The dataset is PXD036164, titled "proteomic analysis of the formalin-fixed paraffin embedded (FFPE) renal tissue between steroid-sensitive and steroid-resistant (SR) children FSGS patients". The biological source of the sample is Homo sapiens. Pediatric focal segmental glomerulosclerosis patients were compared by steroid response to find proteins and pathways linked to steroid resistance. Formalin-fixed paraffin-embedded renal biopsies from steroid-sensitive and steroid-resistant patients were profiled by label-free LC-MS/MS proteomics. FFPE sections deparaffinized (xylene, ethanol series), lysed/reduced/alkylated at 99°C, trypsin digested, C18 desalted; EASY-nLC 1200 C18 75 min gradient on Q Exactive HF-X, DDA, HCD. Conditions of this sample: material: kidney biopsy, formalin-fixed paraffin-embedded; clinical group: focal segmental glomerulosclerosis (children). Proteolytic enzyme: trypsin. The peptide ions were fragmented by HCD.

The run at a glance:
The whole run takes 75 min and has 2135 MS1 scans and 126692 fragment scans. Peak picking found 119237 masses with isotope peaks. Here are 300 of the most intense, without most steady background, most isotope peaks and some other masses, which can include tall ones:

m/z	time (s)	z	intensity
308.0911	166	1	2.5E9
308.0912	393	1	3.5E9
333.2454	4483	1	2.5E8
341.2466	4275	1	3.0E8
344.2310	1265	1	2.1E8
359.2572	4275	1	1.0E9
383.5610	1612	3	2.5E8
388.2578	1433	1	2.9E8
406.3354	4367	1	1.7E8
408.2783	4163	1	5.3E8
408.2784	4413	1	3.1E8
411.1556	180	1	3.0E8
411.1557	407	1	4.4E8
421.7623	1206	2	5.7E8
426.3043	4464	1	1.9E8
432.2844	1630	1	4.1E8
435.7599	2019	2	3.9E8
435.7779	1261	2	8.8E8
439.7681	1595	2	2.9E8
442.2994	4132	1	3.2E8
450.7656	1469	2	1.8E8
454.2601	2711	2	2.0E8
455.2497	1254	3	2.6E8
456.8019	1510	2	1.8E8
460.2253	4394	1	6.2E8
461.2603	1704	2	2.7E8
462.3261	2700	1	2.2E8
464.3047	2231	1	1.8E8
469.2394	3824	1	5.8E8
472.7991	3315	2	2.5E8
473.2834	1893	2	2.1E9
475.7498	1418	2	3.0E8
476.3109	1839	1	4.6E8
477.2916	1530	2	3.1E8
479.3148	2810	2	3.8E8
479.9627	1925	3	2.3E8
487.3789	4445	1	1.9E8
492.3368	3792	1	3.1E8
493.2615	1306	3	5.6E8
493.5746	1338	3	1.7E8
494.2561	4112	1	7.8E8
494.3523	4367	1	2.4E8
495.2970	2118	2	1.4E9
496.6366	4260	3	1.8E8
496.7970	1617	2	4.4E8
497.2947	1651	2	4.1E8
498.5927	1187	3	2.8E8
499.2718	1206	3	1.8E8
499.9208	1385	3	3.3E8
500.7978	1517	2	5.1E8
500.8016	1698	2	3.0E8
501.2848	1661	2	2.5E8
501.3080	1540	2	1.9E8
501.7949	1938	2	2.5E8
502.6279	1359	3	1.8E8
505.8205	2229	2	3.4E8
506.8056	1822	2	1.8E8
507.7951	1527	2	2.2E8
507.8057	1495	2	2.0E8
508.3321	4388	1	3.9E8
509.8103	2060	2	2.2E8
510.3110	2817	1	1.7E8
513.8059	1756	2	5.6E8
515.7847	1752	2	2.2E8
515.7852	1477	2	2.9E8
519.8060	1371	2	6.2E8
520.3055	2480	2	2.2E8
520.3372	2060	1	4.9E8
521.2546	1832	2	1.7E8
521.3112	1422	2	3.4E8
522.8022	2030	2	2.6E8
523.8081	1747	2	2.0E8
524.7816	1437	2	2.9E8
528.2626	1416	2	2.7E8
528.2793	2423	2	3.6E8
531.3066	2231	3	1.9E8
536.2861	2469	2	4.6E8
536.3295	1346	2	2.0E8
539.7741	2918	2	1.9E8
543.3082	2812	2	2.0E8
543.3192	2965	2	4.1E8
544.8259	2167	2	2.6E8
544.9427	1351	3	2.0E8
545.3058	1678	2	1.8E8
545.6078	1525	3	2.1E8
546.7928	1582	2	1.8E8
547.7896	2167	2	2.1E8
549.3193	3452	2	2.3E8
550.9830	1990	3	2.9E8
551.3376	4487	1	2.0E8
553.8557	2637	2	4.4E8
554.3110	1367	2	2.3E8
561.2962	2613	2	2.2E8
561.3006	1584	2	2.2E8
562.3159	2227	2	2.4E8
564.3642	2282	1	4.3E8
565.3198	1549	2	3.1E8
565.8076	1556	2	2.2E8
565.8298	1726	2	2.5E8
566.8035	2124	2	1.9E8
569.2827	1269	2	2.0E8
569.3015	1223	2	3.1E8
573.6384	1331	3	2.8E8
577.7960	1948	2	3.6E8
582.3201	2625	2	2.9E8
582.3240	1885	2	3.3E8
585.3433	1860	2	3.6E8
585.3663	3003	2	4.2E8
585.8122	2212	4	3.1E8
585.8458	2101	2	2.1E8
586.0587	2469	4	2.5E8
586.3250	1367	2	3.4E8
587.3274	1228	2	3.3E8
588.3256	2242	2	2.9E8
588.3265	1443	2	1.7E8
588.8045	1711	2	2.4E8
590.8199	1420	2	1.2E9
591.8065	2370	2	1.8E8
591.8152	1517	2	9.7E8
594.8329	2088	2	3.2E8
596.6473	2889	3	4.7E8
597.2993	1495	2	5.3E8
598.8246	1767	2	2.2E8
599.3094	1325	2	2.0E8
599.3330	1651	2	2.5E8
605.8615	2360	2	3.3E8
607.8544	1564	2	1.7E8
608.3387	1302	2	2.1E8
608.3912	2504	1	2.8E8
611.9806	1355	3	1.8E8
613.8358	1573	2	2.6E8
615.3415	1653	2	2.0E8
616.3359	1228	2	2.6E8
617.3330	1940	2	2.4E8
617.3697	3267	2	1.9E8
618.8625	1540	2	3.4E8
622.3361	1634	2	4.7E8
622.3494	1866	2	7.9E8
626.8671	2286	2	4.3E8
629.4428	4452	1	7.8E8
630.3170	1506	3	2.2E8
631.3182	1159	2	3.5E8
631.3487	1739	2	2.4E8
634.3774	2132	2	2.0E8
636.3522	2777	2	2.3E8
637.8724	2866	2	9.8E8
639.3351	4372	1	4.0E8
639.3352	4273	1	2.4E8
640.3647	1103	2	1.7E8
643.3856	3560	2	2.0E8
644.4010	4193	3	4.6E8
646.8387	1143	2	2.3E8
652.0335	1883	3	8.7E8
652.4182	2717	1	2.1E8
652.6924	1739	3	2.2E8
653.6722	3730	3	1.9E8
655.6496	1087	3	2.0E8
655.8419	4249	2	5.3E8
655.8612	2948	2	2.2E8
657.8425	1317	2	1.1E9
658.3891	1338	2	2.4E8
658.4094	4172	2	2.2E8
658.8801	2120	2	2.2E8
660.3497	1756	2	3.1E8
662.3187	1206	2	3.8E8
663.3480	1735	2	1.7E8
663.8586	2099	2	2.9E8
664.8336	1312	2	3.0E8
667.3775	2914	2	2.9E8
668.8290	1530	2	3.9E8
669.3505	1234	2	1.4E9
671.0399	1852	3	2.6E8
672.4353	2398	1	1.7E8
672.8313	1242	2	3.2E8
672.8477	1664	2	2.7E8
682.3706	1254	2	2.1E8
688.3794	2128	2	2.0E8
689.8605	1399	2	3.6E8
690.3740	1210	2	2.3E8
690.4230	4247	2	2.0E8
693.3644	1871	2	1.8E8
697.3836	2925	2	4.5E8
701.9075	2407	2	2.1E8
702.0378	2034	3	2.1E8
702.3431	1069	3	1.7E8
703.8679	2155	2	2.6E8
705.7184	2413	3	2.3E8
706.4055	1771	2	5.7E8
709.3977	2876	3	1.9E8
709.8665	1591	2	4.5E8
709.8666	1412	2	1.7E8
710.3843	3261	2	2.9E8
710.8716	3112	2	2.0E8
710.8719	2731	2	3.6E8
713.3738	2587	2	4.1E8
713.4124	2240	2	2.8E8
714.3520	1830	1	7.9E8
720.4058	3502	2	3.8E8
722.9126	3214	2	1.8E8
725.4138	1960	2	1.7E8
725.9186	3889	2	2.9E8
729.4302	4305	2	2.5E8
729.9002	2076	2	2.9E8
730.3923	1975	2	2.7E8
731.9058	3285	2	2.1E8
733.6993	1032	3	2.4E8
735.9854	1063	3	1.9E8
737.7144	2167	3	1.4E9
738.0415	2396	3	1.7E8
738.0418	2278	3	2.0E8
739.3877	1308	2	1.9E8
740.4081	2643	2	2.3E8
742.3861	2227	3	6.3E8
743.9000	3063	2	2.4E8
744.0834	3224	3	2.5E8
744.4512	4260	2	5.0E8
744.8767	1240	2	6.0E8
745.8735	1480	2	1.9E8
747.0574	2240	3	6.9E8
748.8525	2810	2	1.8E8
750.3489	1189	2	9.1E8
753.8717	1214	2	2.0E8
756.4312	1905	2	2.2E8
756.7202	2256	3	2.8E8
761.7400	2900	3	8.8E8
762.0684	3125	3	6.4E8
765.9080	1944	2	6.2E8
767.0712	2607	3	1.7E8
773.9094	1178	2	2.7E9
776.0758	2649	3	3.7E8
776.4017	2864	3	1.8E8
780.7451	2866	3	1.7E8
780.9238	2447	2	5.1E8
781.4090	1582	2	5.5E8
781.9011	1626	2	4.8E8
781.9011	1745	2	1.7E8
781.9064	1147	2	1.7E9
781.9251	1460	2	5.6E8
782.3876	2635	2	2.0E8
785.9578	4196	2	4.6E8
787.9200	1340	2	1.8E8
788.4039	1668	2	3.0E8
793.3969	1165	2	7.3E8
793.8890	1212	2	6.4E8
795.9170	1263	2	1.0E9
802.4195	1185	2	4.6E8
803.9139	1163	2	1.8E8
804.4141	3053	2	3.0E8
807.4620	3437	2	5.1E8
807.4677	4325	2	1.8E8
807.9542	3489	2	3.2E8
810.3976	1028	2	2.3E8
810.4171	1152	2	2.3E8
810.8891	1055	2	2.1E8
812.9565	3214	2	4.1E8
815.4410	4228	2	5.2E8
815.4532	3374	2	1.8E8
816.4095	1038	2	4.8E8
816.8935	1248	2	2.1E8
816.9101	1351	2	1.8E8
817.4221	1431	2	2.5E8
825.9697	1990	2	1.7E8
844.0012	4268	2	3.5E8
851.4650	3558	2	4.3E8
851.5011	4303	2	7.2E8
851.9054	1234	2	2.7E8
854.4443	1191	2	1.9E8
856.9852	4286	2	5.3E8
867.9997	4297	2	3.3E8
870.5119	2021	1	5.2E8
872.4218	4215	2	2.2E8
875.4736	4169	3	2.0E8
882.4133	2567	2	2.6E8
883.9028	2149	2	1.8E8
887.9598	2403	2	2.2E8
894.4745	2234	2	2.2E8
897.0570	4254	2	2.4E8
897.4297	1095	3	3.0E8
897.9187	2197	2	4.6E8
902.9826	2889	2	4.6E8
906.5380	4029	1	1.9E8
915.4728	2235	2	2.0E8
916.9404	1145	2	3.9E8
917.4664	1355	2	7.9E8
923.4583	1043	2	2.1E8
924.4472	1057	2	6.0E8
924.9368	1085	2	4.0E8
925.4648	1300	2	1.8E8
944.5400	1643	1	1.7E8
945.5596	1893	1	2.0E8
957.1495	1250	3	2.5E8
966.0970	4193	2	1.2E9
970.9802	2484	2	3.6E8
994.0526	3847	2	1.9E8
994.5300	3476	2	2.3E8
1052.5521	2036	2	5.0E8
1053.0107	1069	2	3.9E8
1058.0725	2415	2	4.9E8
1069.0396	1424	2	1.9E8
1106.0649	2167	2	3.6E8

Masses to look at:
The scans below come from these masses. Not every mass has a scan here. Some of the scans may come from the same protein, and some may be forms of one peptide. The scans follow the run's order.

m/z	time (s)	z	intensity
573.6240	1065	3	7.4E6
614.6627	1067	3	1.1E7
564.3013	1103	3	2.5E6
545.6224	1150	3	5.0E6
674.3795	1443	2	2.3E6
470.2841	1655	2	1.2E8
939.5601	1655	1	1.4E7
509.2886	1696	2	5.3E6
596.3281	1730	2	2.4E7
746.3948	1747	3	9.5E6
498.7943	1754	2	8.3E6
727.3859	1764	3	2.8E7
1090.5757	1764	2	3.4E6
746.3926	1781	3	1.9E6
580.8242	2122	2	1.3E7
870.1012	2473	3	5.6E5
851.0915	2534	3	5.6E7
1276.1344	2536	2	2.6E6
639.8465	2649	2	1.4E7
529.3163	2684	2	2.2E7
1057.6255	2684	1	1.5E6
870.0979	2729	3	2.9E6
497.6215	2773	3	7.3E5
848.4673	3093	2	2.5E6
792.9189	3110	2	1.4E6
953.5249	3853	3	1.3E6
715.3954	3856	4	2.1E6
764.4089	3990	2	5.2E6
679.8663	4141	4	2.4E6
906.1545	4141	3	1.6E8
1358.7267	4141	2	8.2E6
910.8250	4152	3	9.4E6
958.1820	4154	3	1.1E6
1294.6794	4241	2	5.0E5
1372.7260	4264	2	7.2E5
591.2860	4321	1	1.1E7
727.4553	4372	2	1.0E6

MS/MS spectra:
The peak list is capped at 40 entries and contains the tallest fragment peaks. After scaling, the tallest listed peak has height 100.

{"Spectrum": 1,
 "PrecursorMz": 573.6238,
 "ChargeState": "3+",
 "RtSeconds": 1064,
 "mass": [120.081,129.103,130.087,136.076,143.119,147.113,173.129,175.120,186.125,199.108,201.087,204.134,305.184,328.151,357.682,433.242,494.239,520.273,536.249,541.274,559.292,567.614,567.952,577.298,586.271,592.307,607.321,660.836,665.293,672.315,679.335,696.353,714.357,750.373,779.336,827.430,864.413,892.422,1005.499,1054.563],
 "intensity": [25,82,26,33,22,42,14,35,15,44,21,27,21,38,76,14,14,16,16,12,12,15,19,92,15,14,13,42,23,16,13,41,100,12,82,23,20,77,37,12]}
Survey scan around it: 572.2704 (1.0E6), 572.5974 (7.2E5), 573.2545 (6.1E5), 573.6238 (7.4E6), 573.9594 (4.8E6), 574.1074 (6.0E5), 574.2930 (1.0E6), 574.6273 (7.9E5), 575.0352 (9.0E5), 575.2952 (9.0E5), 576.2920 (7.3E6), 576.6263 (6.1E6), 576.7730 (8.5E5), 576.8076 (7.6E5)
Peaks accounted for:
y_8	714.357
y_7	577.298
y_1-H2O	129.103
b_7	779.336
b_8	892.422
y_8++	357.682
b_2	199.108
y_13++	660.836
y_1	147.113
y_14++	696.353
b_3	328.151
b_9	1005.499
y_2	204.134
y_1-NH3	130.087
y_9	827.430
b_6	665.293
internal-AE	201.087
y_3	305.184
precursor-NH3+++	567.952
y_6	520.273
b_13++	672.315
b_5	536.249
y_2-H2O	186.125
precursor-H2O+++	567.614
internal-HENI	494.239
y_5	433.242
y_12++	592.307
y_11	1054.563
y_7-H2O	559.292
Sequence: (+27.99)-VAEAHENIIHGSGATGK (prob. 90%)

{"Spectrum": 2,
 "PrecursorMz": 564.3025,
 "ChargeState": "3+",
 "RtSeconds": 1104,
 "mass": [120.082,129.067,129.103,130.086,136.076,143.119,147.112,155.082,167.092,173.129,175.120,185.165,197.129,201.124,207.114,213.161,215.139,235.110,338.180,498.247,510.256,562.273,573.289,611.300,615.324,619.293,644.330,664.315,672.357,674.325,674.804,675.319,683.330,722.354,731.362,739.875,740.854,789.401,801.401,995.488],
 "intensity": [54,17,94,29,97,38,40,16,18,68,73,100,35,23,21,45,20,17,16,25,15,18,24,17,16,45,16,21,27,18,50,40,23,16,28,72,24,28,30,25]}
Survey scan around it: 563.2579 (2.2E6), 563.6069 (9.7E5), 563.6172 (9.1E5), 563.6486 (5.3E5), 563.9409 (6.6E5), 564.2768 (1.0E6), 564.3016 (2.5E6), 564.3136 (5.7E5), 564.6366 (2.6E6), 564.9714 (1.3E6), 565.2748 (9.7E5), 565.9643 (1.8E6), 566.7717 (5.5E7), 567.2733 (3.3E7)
Peaks accounted for:
a_2	185.165
y_1	175.120
y_12++	739.875
immonium F	120.082
y_11-NH3++	674.804
b_2	213.161
y_10++	619.293
y_6	801.401
y_12-NH3++	731.362
y_13++	789.401
y_5	672.357
y_7++	498.247
y_7	995.488
y_4	573.289
y_11++	683.330
y_9++	562.273
y_11-H2O++	674.325
internal-GA	129.067
Sequence: IVLQNGAH(+57.02)EVFNHR (prob. 90%)

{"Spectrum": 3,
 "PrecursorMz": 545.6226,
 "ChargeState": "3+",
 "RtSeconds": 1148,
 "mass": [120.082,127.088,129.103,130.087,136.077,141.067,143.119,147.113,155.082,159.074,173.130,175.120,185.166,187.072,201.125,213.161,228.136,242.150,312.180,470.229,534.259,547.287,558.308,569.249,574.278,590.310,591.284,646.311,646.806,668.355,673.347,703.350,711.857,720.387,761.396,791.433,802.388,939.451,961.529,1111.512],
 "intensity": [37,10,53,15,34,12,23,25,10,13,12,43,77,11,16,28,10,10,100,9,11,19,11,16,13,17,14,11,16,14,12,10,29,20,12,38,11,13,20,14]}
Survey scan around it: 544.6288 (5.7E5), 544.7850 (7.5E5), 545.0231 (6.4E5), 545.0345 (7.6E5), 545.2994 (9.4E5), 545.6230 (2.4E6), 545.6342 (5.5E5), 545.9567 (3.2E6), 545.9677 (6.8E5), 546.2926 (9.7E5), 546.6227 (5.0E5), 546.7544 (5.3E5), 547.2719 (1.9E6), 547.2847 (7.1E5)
Against scan 2, this peptide measures about 56.04 Da lighter. Shared peaks include that scan's b_2 and y_1. Moved by the same mass, divided by the ion's charge: that scan's y_7 to 939.451, y_7++ to 470.229, y_9++ to 534.259, y_10++ to 591.284, y_12++ to 711.857.
Peaks accounted for:
y_2	312.180
a_2	185.166
y_1	175.120
immonium F	120.082
y_12++	711.857
b_2	213.161
y_10++	591.284
y_7	939.451
y_4	574.278
y_5	673.347
y_6	802.388
y_9++	534.259
y_11-H2O++	646.311
internal-LQ	242.150
y_7++	470.229
Sequence: IVLQNGAHEVFN(+0.98)HR (prob. 98%)

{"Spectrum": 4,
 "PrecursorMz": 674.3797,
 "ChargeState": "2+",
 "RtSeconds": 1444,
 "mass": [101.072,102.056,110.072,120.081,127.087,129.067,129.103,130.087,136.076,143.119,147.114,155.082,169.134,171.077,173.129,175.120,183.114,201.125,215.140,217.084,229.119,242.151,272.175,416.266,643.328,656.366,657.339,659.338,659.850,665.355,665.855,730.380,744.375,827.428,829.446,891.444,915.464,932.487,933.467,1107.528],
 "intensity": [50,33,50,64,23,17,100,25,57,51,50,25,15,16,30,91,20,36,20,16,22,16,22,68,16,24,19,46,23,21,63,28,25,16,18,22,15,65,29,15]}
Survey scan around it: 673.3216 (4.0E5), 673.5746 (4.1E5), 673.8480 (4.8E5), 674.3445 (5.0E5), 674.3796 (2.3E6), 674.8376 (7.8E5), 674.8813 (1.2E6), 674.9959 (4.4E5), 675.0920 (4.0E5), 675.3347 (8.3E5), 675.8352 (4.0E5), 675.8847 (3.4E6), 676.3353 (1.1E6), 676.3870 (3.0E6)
Peaks accounted for:
y_1	175.120
y_3	416.266
b_8	932.487
precursor-NH3++	665.855
immonium Y	136.076
immonium Q	101.072
immonium E	102.056
precursor-H2O++	665.355
b_8-NH3	915.464
Sequence: RLEAAYLDLQR (prob. 60%)

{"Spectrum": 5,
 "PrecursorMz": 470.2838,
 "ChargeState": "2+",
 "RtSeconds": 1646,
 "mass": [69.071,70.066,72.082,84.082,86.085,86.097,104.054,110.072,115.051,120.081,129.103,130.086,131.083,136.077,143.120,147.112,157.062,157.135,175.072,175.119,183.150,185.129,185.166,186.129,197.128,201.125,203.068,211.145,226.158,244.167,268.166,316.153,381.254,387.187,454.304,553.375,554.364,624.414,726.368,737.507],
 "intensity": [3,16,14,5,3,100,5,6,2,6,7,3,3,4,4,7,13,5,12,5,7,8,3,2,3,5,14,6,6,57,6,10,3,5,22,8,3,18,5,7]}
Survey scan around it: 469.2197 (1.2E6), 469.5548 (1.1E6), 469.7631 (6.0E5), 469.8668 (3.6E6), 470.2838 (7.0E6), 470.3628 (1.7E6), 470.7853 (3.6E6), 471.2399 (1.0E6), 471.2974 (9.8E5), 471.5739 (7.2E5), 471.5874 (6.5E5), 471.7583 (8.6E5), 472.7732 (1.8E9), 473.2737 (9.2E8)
Peaks accounted for:
immonium L/I	86.097
y_2	244.167
y_4	454.304
y_6	624.414
immonium P	70.066
immonium V	72.082
b_2	203.068
a_2	175.072
b_3	316.153
y_5	553.375
internal-IA	185.129
internal-PI-CO	183.150
y_1-H2O	129.103
y_1	147.112
y_7	737.507
internal-PI	211.145
y_2-H2O	226.158
internal-AVP	268.166
immonium K-NH3	84.082
internal-IA-CO	157.135
b_4	387.187
internal-IAVP	381.254
y_1-NH3	130.086
internal-VP	197.128
Sequence: SDIAVPIPK (prob. 99%)

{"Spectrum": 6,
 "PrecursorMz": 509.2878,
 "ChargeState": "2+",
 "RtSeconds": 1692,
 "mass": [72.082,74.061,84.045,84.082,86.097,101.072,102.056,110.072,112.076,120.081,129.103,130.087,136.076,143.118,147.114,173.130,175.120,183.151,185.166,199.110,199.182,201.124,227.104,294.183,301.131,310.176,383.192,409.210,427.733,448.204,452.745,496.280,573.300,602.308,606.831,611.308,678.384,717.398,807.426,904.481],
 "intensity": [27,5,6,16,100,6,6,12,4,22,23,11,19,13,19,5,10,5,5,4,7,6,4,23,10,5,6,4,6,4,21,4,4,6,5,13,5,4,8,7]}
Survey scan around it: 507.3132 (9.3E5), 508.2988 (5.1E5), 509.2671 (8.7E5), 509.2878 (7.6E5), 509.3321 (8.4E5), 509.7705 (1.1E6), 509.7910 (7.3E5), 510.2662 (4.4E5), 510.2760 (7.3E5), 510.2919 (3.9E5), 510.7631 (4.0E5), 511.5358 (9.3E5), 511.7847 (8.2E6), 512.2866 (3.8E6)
Peaks accounted for:
immonium L/I	86.097
y_1-H2O	129.103
y_2	294.183
immonium F	120.081
y_7++	452.745
y_1	147.114
immonium K-NH3	84.082
internal-PEK(+27.99)LD	611.308
y_1-NH3	130.087
y_6	807.426
y_7	904.481
internal-PEK(+27.99)	383.192
immonium E	102.056
immonium E-H2O	84.045
a_2	183.151
y_5	678.384
internal-PE	227.104
b_4	496.280
internal-PE-CO	199.110
y_3	409.210
Sequence: LPEK(+27.99)LDFK (prob. 90%)

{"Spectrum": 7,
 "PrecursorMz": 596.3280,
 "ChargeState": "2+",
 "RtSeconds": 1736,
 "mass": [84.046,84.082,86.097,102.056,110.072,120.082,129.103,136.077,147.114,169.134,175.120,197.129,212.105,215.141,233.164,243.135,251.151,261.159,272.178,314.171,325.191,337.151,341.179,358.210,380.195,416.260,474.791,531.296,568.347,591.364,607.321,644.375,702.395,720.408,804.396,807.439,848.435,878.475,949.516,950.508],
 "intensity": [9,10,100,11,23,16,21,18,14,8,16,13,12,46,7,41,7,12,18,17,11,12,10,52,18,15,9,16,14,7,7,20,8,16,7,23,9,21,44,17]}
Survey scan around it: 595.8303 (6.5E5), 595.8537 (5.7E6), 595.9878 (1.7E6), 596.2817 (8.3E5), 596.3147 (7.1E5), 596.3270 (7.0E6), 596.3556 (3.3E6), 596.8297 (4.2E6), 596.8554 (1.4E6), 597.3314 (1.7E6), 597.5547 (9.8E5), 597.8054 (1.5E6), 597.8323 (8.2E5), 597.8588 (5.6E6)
Peaks accounted for:
immonium L/I	86.097
a_2	215.141
y_8	949.516
b_2	243.135
y_6	807.439
y_7	878.475
y_5	644.375
immonium Y	136.077
b_3	314.171
y_4	531.296
y_1	175.120
y_3	416.260
immonium E	102.056
immonium E-H2O	84.046
Sequence: LEAAYLDLQR (prob. 99%)
Further peaks fit a co-eluting peptide: ELHINLIPNK/2 at m/z 595.85, with y_1 147.114, y_2 261.159, y_3 358.210, b_3 380.195, b_5 607.321, b_6 720.408

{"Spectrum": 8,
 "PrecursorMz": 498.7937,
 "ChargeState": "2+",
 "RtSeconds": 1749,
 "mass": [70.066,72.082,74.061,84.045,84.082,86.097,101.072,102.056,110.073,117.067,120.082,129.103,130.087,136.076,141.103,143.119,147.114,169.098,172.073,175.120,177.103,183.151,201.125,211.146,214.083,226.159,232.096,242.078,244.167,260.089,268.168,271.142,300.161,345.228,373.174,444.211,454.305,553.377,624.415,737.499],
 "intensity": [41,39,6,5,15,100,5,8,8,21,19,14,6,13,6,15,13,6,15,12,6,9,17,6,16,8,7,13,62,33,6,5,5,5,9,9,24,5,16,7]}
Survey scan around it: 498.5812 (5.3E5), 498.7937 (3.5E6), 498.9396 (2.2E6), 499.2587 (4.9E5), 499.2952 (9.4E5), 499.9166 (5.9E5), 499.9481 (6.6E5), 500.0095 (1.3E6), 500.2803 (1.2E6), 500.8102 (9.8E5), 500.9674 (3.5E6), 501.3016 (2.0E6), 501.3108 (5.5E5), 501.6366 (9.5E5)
Against scan 5, this peptide measures about 57.02 Da heavier. The peaks in common include scan 5's y_1, y_2, y_4, y_5, y_6 and y_7. Moved by the same mass: scan 5's b_2 to 260.089, b_3 to 373.174, b_4 to 444.211.
Peaks accounted for:
immonium L/I	86.097
y_2	244.167
immonium P	70.066
immonium V	72.082
b_2	260.089
y_4	454.305
a_1	117.067
y_6	624.415
immonium K-NH3	84.082
y_1-H2O	129.103
b_2-H2O	242.078
y_1	147.114
b_3	373.174
internal-PI-CO	183.151
b_4	444.211
y_2-H2O	226.159
y_7	737.499
a_2	232.096
internal-PI	211.146
y_1-NH3	130.087
internal-AVP	268.168
y_5	553.377
Sequence: (+57.02)-SDIAVPIPK (prob. 70%)

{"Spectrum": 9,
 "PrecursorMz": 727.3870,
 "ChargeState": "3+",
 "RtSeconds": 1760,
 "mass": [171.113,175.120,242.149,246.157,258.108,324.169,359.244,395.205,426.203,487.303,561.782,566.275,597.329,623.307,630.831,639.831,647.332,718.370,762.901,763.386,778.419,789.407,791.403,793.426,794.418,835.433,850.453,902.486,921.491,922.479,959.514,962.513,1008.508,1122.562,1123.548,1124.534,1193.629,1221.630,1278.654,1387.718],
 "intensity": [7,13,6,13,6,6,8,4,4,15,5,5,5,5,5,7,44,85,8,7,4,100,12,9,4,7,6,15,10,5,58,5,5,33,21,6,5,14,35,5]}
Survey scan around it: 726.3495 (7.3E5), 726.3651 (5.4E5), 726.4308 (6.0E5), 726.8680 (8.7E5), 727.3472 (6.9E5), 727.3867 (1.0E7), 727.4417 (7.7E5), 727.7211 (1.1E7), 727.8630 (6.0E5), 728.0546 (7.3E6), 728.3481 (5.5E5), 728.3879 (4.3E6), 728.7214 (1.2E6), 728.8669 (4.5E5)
Peaks accounted for:
y_7	789.407
y_6	718.370
y_9	959.514
y_5	647.332
b_15	1278.654
b_13	1122.562
y_4	487.303
y_8	902.486
b_14	1221.630
y_1	175.120
y_2	246.157
b_10	921.491
b_8	793.426
y_16++	762.901
y_3	359.244
internal-GL	171.113
b_15++	639.831
y_5++	324.169
b_9	850.453
b_3	258.108
b_13++	561.782
y_15	1387.718
a_14	1193.629
b_15-H2O++	630.831
b_11	1008.508
y_7++	395.205
b_5-H2O	426.203
Sequence: AGESVLVHGASGGVGLAAC(+57.02)QIAR (prob. 99%)

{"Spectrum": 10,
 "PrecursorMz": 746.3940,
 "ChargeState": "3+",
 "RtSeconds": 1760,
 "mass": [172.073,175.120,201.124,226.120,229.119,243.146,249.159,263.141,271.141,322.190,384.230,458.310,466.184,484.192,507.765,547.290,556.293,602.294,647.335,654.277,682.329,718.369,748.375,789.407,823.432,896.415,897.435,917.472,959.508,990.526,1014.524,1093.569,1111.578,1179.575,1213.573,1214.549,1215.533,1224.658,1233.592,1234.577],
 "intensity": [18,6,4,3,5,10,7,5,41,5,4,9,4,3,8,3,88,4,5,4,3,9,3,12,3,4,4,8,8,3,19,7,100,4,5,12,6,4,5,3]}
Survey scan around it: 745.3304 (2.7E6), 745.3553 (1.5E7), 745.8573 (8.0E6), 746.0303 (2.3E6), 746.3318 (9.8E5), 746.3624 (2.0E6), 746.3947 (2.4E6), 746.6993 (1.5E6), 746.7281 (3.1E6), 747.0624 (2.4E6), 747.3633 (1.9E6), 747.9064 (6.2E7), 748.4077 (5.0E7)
Peaks accounted for:
y_7	789.407
y_6	718.369
y_9	959.508
y_1	175.120
y_5	647.335
b_13	1179.575
y_20++	990.526
Sequence: AGESVLVH(+57.02)GASGGVGLAAC(+57.02)QIAR (prob. 20%); else (+57.02)-AGESVLVHGASGGVGLAAC(+57.02)QIAR (prob. 10%)
The site of the modification is ambiguous.

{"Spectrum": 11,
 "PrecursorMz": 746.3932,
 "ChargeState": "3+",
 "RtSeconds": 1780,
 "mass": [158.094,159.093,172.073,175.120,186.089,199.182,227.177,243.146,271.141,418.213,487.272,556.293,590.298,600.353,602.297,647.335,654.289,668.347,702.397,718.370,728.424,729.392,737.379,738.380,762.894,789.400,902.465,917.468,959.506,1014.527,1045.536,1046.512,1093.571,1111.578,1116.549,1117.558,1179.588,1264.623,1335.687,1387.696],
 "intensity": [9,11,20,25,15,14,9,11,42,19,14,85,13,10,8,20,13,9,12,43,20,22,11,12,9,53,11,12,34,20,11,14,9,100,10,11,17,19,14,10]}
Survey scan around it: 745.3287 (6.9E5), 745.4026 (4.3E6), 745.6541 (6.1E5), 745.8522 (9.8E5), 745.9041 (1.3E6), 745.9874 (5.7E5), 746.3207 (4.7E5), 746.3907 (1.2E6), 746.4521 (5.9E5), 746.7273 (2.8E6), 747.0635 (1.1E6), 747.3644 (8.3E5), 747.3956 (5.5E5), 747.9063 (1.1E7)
Peaks accounted for:
y_7	789.400
y_6	718.370
internal-GGVG	271.141
y_9	959.506
y_1	175.120
y_5	647.335
b_13	1179.588
b_2	186.089
b_15	1335.687
b_13++	590.298
y_15	1387.696
y_16++	762.894
b_15++	668.347
a_2	158.094
Sequence: (+57.02)-AGESVLVHGASGGVGLAAC(+57.02)QIAR (prob. 30%)

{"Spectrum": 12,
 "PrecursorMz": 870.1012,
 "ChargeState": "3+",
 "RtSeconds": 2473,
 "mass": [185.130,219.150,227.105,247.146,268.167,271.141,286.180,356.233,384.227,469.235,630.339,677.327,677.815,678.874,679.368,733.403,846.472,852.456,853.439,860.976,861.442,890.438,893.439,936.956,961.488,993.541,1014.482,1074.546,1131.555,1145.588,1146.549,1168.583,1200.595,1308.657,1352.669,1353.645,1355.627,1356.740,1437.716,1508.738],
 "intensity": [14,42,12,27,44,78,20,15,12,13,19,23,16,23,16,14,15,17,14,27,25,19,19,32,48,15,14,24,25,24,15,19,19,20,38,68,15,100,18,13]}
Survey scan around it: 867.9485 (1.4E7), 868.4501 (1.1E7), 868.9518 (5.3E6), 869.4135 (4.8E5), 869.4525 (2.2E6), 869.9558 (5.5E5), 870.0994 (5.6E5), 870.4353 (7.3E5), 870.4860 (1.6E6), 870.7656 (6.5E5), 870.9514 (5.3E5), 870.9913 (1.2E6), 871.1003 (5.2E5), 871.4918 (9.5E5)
Peaks accounted for:
y_8	961.488
a_2	219.150
y_17++	936.956
b_2	247.146
y_10	1145.588
y_9	1074.546
y_11	1308.657
y_7	890.438
y_16++	893.439
y_12	1437.716
y_13	1508.738
Sequence: VFTSSTISGGYAEYALAADH(+57.02)TVYK (prob. 35%)

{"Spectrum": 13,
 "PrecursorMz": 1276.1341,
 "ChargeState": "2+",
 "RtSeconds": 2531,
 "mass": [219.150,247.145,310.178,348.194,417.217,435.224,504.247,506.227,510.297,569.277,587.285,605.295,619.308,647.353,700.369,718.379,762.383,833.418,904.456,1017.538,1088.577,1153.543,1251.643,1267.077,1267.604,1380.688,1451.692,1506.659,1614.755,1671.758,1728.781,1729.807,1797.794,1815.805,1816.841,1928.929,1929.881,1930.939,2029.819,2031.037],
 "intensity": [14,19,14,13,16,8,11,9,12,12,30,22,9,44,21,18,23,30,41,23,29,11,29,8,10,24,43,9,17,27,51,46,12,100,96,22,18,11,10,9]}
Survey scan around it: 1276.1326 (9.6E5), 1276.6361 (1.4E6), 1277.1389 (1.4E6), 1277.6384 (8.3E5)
Peaks accounted for:
y_5	647.353
y_8	904.456
y_7	833.418
y_11	1251.643
y_10	1088.577
y_12	1380.688
y_6	762.383
y_9	1017.538
b_6-H2O	605.295
y_18	1928.929
b_2	247.145
b_7-H2O	718.379
b_4-H2O	417.217
y_2	310.178
a_2	219.150
b_3	348.194
y_4	510.297
b_5-H2O	504.247
b_12-H2O	1153.543
precursor-NH3++	1267.604
b_4	435.224
Sequence: VFTSSTISGGYAEYALAADHTVYK (prob. 99%)

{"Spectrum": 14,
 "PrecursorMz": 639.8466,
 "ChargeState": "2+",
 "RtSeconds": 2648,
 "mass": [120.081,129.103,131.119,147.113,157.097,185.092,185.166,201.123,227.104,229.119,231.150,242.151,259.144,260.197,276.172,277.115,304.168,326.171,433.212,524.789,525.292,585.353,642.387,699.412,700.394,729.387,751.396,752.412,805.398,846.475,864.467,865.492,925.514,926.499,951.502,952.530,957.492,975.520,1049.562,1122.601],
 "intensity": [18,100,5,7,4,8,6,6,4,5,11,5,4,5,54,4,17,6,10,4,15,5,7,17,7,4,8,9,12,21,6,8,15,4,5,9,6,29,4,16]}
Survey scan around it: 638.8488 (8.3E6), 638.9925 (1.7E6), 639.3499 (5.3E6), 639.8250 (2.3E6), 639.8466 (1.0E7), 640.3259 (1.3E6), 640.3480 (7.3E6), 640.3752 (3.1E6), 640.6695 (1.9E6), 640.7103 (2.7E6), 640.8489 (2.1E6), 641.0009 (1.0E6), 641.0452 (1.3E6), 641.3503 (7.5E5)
Peaks accounted for:
a_1	129.103
a_2	276.172
y_9	975.520
y_8	846.475
immonium F	120.081
y_7	699.412
b_2	304.168
y_10	1122.601
b_3	433.212
y_1	147.113
y_6	642.387
y_9-H2O	957.492
internal-EV-CO	201.123
internal-PEV	326.171
internal-EV	229.119
y_5	585.353
y_2	260.197
internal-PE	227.104
b_1	157.097
Sequence: (+57.02)-VFEFGGPEVLK (prob. 85%)

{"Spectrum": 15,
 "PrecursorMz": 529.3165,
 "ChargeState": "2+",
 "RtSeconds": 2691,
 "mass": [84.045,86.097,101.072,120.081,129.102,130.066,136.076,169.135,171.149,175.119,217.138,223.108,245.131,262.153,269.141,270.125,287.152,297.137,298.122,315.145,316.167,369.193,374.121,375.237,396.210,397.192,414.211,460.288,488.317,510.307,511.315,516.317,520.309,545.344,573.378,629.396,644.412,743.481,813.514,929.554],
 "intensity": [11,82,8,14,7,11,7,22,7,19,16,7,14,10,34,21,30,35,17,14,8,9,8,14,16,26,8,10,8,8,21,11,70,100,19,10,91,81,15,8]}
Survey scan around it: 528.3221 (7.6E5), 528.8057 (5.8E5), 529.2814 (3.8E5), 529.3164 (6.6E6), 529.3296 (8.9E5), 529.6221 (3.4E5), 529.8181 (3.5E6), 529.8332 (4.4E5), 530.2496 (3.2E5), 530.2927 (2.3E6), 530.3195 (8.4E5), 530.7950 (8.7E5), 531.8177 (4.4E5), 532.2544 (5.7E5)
Peaks accounted for:
y_5	545.344
y_6	644.412
immonium L/I	86.097
y_7	743.481
precursor-H2O++	520.309
b_2-H2O	297.137
a_2	287.152
b_3-NH3	397.192
y_1	175.119
b_2-NH3	298.122
b_3-H2O	396.210
y_3	375.237
b_2	315.145
immonium Q-NH3	84.045
y_2	262.153
b_3	414.211
a_1	101.072
y_4	488.317
y_8	929.554
Sequence: QWVVGLLSR (prob. 99%)

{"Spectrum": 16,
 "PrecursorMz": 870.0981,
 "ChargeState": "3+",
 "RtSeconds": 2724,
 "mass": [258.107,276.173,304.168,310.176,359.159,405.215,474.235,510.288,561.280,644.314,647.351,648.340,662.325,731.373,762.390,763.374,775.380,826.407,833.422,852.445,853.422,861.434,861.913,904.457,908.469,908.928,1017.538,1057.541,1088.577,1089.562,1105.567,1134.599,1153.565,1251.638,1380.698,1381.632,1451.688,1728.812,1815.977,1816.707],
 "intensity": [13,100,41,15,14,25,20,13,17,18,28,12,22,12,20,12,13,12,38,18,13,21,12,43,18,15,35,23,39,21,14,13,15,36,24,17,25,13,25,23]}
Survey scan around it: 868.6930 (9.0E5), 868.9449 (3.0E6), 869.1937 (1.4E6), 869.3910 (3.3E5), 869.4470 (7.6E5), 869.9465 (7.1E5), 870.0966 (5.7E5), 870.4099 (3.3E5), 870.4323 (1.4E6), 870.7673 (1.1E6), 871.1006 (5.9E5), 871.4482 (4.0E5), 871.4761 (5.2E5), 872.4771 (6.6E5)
Compared with scan 13, the neutral mass is about 57.02 Da heavier. Recurring here: that scan's y_5, y_6, y_7, y_8, y_9, y_10, y_11 and y_12. Moved by the same mass: that scan's b_2 to 304.168, b_3 to 405.215.
Peaks accounted for:
a_2	276.173
y_8	904.457
b_2	304.168
y_10	1088.577
y_7	833.422
y_11	1251.638
y_9	1017.538
y_5	647.351
y_13	1451.688
b_3	405.215
y_12	1380.698
b_6-H2O	662.325
b_4-H2O	474.235
y_6	762.390
y_2	310.176
y_16	1728.812
y_4	510.288
internal-AAD	258.107
Sequence: (+57.02)-VFTSSTISGGYAEYALAADHTVYK (prob. 75%)

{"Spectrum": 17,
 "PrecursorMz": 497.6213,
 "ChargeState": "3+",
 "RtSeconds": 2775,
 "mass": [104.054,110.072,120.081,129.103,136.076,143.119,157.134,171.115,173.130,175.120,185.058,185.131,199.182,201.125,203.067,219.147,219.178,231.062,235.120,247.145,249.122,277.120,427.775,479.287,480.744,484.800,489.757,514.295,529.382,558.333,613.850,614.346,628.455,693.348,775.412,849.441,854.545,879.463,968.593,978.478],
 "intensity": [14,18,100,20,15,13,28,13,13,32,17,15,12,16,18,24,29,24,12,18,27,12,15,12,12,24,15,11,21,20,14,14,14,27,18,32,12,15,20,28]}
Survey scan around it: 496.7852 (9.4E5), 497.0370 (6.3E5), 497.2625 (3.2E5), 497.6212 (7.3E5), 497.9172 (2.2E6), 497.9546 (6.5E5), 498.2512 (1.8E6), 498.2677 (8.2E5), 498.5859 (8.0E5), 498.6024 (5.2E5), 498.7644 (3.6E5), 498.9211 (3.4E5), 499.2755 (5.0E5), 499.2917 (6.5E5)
Peaks accounted for:
immonium F	120.081
y_1	175.120
a_2	219.147
y_9++	484.800
y_4	529.382
y_9	968.593
y_10++	558.333
b_2	247.145
y_7++	427.775
y_11-NH3++	614.346
y_11-H2O++	613.850
y_5	628.455
y_7	854.545
internal-FE	277.120
Sequence: VFEFGGPEVLKLR (prob. 99%)

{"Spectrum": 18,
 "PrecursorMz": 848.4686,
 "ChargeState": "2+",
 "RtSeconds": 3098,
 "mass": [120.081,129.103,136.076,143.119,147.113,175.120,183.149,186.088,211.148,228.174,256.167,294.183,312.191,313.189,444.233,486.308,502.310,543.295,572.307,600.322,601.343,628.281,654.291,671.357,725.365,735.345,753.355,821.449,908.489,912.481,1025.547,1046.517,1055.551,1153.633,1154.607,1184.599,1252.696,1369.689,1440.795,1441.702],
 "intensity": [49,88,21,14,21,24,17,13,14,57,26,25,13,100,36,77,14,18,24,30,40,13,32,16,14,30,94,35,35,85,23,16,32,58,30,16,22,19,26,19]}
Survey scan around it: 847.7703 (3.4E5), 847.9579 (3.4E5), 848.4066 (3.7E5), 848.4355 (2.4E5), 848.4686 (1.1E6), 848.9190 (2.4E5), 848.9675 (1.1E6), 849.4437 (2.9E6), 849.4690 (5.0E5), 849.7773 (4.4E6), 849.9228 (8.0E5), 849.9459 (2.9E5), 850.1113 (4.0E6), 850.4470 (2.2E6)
Peaks accounted for:
b_3	313.189
a_1	129.103
y_8	912.481
y_4	486.308
y_11	1153.633
a_2	228.174
y_5	601.343
b_4	444.233
b_6	600.322
b_2	256.167
internal-PTL-H2O	294.183
y_1	175.120
y_12	1252.696
b_5	543.295
b_7	671.357
internal-PTL	312.191
Sequence: (+57.02)-VVGMVGALPVDDPTLR (prob. 75%)

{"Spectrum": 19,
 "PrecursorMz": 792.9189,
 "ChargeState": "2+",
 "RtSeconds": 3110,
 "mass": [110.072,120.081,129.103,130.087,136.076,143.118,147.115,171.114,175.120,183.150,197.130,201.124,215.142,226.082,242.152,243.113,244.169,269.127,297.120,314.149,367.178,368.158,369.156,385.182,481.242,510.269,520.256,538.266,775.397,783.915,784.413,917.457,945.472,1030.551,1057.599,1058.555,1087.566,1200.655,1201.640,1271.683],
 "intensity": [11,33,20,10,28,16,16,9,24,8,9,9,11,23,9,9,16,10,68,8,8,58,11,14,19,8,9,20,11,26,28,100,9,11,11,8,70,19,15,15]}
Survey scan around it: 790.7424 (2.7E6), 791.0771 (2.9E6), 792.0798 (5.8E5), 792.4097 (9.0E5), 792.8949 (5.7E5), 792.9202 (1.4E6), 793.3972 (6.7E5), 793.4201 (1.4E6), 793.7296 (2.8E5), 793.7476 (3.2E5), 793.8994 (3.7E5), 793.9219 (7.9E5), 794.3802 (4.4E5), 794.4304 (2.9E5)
Peaks accounted for: no ion series assigned
Sequence: unassigned

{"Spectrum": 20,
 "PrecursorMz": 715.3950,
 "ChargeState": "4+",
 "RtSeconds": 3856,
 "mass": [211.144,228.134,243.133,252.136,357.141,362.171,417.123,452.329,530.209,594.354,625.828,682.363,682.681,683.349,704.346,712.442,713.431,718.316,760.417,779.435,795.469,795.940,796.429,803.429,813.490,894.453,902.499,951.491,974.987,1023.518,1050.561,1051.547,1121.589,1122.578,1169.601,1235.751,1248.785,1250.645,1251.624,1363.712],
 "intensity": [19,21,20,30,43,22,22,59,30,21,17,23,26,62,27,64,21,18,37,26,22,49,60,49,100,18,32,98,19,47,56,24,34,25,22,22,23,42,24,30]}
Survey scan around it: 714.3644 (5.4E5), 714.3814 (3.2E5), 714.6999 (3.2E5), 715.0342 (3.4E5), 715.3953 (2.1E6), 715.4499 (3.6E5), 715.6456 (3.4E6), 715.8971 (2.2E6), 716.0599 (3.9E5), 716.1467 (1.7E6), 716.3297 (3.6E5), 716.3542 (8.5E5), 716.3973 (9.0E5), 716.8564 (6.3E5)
Peaks accounted for:
b_7	813.490
y_9	951.491
b_6	712.442
b_16-NH3++	796.429
b_4	452.329
y_10	1050.561
y_16++	795.940
y_21++	1023.518
internal-PGSD	357.141
y_12	1250.645
y_15++	760.417
y_11	1121.589
y_13	1363.712
y_7	779.435
y_21+++	682.681
y_25-H2O++	1251.624
y_13++	682.363
b_11	1169.601
b_7-H2O	795.469
internal-PYT	362.171
y_5	594.354
internal-VAG	228.134
internal-IE	243.133
internal-PL	211.144
y_20++	974.987
y_8	894.453
y_12++	625.828
Sequence: KPLLPYTPGSDVAGVIEAVGDNASAFK(+14.02)K (prob. 75%); else KPLLPYTPGSDVAGVIEAVGDNASAFKK(+14.02) (prob. 5%)
The site of the modification is ambiguous.

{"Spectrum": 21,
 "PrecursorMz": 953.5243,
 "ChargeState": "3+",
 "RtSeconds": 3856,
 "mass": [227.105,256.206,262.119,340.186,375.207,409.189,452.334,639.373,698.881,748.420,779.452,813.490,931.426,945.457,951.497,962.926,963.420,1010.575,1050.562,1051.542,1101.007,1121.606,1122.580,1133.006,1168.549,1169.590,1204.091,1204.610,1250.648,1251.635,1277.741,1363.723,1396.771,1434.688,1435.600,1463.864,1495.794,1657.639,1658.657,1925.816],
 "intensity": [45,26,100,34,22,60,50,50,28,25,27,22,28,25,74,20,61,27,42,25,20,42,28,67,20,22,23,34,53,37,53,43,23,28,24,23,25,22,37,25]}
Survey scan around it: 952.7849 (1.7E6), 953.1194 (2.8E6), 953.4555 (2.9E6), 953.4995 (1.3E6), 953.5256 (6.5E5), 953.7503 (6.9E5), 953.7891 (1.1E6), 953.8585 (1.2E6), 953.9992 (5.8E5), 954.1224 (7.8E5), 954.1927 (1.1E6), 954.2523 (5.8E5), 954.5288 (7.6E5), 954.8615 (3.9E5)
Peaks accounted for:
y_9	951.497
y_12	1250.648
b_4	452.334
y_13	1363.723
y_10	1050.562
y_11	1121.606
y_25-H2O++	1251.635
b_14++	698.881
y_7	779.452
b_15	1495.794
b_15++	748.420
y_24++	1204.091
b_14	1396.771
b_7	813.490
Sequence: KPLLPYTPGSDVAGVIEAVGDNASAFK(+14.02)K (prob. 30%)

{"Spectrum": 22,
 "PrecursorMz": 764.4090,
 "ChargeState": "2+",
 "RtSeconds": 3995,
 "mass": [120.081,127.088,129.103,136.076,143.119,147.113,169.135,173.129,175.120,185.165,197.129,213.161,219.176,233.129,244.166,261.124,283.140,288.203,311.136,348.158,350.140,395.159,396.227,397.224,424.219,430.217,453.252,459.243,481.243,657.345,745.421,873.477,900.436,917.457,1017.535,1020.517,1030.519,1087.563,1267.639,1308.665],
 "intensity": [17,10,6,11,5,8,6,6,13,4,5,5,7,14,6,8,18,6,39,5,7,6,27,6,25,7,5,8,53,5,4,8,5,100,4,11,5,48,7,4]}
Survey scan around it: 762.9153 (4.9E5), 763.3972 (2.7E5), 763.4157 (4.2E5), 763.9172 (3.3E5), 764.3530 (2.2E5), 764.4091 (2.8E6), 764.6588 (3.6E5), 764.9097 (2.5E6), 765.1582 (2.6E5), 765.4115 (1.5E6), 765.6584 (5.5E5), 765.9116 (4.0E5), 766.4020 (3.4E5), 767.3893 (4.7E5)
Peaks accounted for:
y_7	917.457
b_6-NH3	481.243
y_9	1087.563
b_4-NH3	311.136
b_5-NH3	424.219
immonium F	120.081
internal-PY-CO	233.129
y_1	175.120
immonium Y	136.076
internal-PY	261.124
y_5	657.345
y_7-NH3	900.436
Sequence: QGAAIGIPYFTAYR (prob. 90%)

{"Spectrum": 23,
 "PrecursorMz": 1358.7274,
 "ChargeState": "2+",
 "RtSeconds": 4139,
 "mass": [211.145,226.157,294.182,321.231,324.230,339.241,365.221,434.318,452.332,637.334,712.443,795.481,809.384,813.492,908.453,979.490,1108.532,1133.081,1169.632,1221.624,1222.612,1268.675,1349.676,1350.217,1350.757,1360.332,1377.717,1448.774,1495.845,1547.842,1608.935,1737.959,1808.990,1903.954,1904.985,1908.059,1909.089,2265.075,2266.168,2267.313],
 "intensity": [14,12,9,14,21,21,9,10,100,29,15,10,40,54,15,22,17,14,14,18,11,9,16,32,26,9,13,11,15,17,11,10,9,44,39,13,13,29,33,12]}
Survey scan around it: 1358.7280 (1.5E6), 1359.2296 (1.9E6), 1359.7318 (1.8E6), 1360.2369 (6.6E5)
Peaks accounted for:
b_7	813.492
y_20	1903.954
y_8	809.384
precursor-NH3++	1350.217
y_6	637.334
y_10	979.490
b_3	339.241
internal-PLL	324.230
y_12	1221.624
y_11	1108.532
y_9	908.453
b_6	712.443
b_11	1169.632
internal-PL	211.145
b_3-H2O	321.231
b_19	1908.059
y_14	1377.717
b_2	226.157
b_17	1737.959
b_7-H2O	795.481
b_4-H2O	434.318
y_2	294.182
y_3	365.221
b_18	1808.990
Sequence: KPLLPYTPGSDVAGVIEAVGDNASAFK (prob. 99%)

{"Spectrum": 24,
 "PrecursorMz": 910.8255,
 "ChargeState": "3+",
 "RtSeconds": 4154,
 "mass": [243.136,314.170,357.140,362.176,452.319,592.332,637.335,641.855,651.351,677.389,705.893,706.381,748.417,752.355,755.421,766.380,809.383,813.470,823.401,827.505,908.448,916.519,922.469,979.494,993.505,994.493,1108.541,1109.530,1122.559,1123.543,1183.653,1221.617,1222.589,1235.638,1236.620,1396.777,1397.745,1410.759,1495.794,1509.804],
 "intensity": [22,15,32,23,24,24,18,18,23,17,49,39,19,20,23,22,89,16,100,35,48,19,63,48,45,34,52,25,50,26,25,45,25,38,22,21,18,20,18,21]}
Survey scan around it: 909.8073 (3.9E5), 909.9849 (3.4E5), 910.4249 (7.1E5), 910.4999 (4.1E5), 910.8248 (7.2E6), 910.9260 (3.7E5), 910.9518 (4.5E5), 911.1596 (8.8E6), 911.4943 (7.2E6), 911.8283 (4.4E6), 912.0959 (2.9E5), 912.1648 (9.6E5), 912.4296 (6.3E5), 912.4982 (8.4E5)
Peaks accounted for: no ion series assigned
Sequence: no peptide assigned

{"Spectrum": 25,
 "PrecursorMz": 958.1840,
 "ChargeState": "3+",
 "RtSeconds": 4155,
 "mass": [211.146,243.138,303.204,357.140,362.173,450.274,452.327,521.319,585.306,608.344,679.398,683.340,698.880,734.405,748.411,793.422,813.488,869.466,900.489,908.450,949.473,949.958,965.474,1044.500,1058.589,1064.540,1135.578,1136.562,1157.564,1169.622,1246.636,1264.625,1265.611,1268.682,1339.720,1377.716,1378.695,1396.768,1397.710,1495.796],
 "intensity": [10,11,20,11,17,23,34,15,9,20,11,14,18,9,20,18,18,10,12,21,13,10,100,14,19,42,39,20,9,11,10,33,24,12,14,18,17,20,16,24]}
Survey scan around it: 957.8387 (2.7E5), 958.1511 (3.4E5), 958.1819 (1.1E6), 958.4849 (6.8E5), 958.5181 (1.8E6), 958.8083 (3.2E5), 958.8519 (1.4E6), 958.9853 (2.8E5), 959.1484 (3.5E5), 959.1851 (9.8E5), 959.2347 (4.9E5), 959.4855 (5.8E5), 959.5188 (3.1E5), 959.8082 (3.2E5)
Against scan 23, this peptide measures about 156.09 Da heavier. Recurring here: scan 23's b_7 and b_11. Shifted by that mass: that scan's y_2 to 450.274 (y_3 here), y_6 to 793.422 (y_7 here), y_8 to 965.474 (y_9 here), y_9 to 1064.540 (y_10 here), y_10 to 1135.578 (y_11 here).
Peaks accounted for:
y_9	965.474
y_10	1064.540
y_11	1135.578
b_4	452.327
y_12	1264.625
b_15	1495.796
y_3	450.274
y_8	908.450
y_2	303.204
b_14	1396.768
y_5	608.344
b_15++	748.411
b_14++	698.880
y_13	1377.716
b_7	813.488
y_7	793.422
internal-PYT	362.173
b_13	1339.720
b_12	1268.682
b_11	1169.622
internal-PGSD	357.140
internal-PL	211.146
b_17++	869.466
b_11++	585.306
Sequence: KPLLPYTPGSDVAGVIEAVGDNASAFK(+27.99)K (prob. 90%)

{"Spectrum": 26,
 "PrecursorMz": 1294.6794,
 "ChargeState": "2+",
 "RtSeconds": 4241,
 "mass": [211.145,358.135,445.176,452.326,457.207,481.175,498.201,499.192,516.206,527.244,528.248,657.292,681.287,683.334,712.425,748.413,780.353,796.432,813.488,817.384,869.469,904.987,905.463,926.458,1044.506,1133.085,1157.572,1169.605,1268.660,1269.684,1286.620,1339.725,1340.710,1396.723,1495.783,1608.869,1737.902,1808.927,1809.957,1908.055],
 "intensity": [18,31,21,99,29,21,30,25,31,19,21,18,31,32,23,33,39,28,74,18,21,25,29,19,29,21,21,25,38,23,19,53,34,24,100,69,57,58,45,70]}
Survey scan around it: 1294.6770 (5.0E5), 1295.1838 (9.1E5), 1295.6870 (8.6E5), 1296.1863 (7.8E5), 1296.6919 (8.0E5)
Relative to scan 23, this peptide measures about 128.10 Da lighter. Shared peaks include that scan's b_7 and b_19. Shifted by that mass: that scan's y_8 to 681.287 (y_7 here), y_9 to 780.353 (y_8 here).
Peaks accounted for:
b_4	452.326
b_7	813.488
b_19	1908.055
b_16	1608.869
b_13	1339.725
y_8	780.353
b_15++	748.413
y_7	681.287
internal-GDNA	358.135
b_16-NH3++	796.432
b_11	1169.605
b_18++	904.987
b_14	1396.723
b_23++	1133.085
b_17++	869.469
internal-PGSDVA	527.244
internal-PL	211.145
Sequence: KPLLPYTPGSDVAGVIEAVGDNASAF (prob. 90%)

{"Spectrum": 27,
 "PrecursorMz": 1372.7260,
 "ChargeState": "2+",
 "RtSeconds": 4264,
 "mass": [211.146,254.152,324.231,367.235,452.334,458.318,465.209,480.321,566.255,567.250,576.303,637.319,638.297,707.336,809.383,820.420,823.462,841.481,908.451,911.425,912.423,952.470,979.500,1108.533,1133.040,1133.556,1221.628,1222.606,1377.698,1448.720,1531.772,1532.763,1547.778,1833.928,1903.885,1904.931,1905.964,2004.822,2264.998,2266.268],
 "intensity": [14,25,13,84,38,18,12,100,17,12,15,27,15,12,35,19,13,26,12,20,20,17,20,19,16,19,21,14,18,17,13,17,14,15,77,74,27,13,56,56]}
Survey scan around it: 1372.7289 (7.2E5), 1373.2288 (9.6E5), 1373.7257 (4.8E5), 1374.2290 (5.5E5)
Against scan 23, the neutral mass is about 28.00 Da heavier. Recurring here: scan 23's y_6, y_8, y_9, y_10, y_11, y_12 and y_14. Shifted by that mass: scan 23's b_2 to 254.152, b_3 to 367.235, b_7 to 841.481.
Peaks accounted for:
b_4	480.321
b_3	367.235
y_8	809.383
y_6	637.319
b_7	841.481
b_2	254.152
y_12	1221.628
y_10	979.500
y_11	1108.533
y_14	1377.698
y_15	1448.720
y_20++	952.470
y_23++	1133.040
y_16	1547.778
internal-PL	211.146
internal-PLL	324.231
b_7-H2O	823.462
y_9	908.451
Sequence: K(+27.99)PLLPYTPGSDVAGVIEAVGDNASAFK (prob. 90%)

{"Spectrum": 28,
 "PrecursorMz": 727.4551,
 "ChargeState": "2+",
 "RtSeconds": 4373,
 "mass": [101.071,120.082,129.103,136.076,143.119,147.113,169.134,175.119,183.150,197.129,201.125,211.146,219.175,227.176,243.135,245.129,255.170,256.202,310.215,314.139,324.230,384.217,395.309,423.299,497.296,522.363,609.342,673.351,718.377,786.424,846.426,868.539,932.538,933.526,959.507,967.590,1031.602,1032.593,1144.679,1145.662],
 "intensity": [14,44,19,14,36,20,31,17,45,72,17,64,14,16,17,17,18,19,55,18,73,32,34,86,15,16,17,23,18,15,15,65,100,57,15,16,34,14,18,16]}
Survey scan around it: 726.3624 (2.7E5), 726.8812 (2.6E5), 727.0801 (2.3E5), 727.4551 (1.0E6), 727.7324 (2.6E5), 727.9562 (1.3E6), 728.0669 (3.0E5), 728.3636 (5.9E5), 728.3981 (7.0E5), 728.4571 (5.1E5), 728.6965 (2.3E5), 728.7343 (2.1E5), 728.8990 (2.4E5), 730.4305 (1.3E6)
Peaks accounted for:
y_8	932.538
b_4	423.299
internal-PII	324.230
b_2	197.129
y_8-CH4SO	868.539
b_3	310.215
y_9	1031.602
a_2	169.134
y_1	147.113
y_1-H2O	129.103
y_10	1144.679
b_5	522.363
Sequence: VPIIVPIMM(+15.99)LAIK (prob. 50%); else VPIIVPIM(+15.99)MLAIK (prob. 40%)
The site of the modification is ambiguous.

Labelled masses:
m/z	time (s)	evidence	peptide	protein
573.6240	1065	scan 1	(+27.99)-VAEAHENIIHGSGATGK	CRYZ
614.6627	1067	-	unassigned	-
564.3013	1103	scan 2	IVLQNGAH(+57.02)EVFNHR	CRYZ
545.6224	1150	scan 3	IVLQNGAHEVFN(+0.98)HR	CRYZ
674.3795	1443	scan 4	RLEAAYLDLQR (uncertain)	TBCA, if the peptide is right
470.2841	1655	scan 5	SDIAVPIPK	CRYZ
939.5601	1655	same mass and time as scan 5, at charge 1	SDIAVPIPK	CRYZ
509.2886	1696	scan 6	LPEK(+27.99)LDFK	CRYZ
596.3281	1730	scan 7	LEAAYLDLQR	TBCA
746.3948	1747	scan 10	AGESVLVH(+57.02)GASGGVGLAAC(+57.02)QIAR (only a guess)	CRYZ, if the peptide is right
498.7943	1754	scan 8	(+57.02)-SDIAVPIPK (uncertain)	CRYZ, if the peptide is right
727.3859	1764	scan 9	AGESVLVHGASGGVGLAAC(+57.02)QIAR	CRYZ
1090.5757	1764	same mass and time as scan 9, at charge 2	AGESVLVHGASGGVGLAAC(+57.02)QIAR	CRYZ
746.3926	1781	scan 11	(+57.02)-AGESVLVHGASGGVGLAAC(+57.02)QIAR (only a guess)	CRYZ, if the peptide is right
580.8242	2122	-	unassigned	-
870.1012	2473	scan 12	VFTSSTISGGYAEYALAADH(+57.02)TVYK (only a guess)	CRYZ, if the peptide is right
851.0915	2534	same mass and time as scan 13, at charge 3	VFTSSTISGGYAEYALAADHTVYK	CRYZ
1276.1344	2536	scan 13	VFTSSTISGGYAEYALAADHTVYK	CRYZ
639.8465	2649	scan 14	(+57.02)-VFEFGGPEVLK	CRYZ
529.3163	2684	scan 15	QWVVGLLSR	NAT8
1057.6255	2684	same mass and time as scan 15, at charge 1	QWVVGLLSR	NAT8
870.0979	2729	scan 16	(+57.02)-VFTSSTISGGYAEYALAADHTVYK (uncertain)	CRYZ, if the peptide is right
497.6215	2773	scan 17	VFEFGGPEVLKLR	CRYZ
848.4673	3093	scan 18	(+57.02)-VVGMVGALPVDDPTLR (uncertain)	NAT8, if the peptide is right
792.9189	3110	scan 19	unassigned	-
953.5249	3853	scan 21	KPLLPYTPGSDVAGVIEAVGDNASAFK(+14.02)K (only a guess)	CRYZ, if the peptide is right
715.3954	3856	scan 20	KPLLPYTPGSDVAGVIEAVGDNASAFK(+14.02)K (site uncertain)	CRYZ
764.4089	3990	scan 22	QGAAIGIPYFTAYR	CRYZ
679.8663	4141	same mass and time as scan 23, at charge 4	KPLLPYTPGSDVAGVIEAVGDNASAFK	CRYZ
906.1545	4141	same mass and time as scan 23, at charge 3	KPLLPYTPGSDVAGVIEAVGDNASAFK	CRYZ
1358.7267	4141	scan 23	KPLLPYTPGSDVAGVIEAVGDNASAFK	CRYZ
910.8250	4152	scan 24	unassigned	-
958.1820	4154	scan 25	KPLLPYTPGSDVAGVIEAVGDNASAFK(+27.99)K	CRYZ
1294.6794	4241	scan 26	KPLLPYTPGSDVAGVIEAVGDNASAF	CRYZ
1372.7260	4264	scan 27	K(+27.99)PLLPYTPGSDVAGVIEAVGDNASAFK	CRYZ
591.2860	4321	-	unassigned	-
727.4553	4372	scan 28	VPIIVPIMM(+15.99)LAIK (site uncertain)	AP3B1 (or a close relative)

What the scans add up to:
- Scans 1, 2, 3, 5, 6, 9, 13, 14, 17, 20, 22, 23, 25, 26 and 27: 12 peptides of Quinone oxidoreductase (CRYZ, Q08257). These scans cover residues 13-34, 62-89, 93-138, 148-170, 188-201 and 308-324 of its 329 residues. Scans 8, 10, 11, 12, 16 and 21 may belong here too.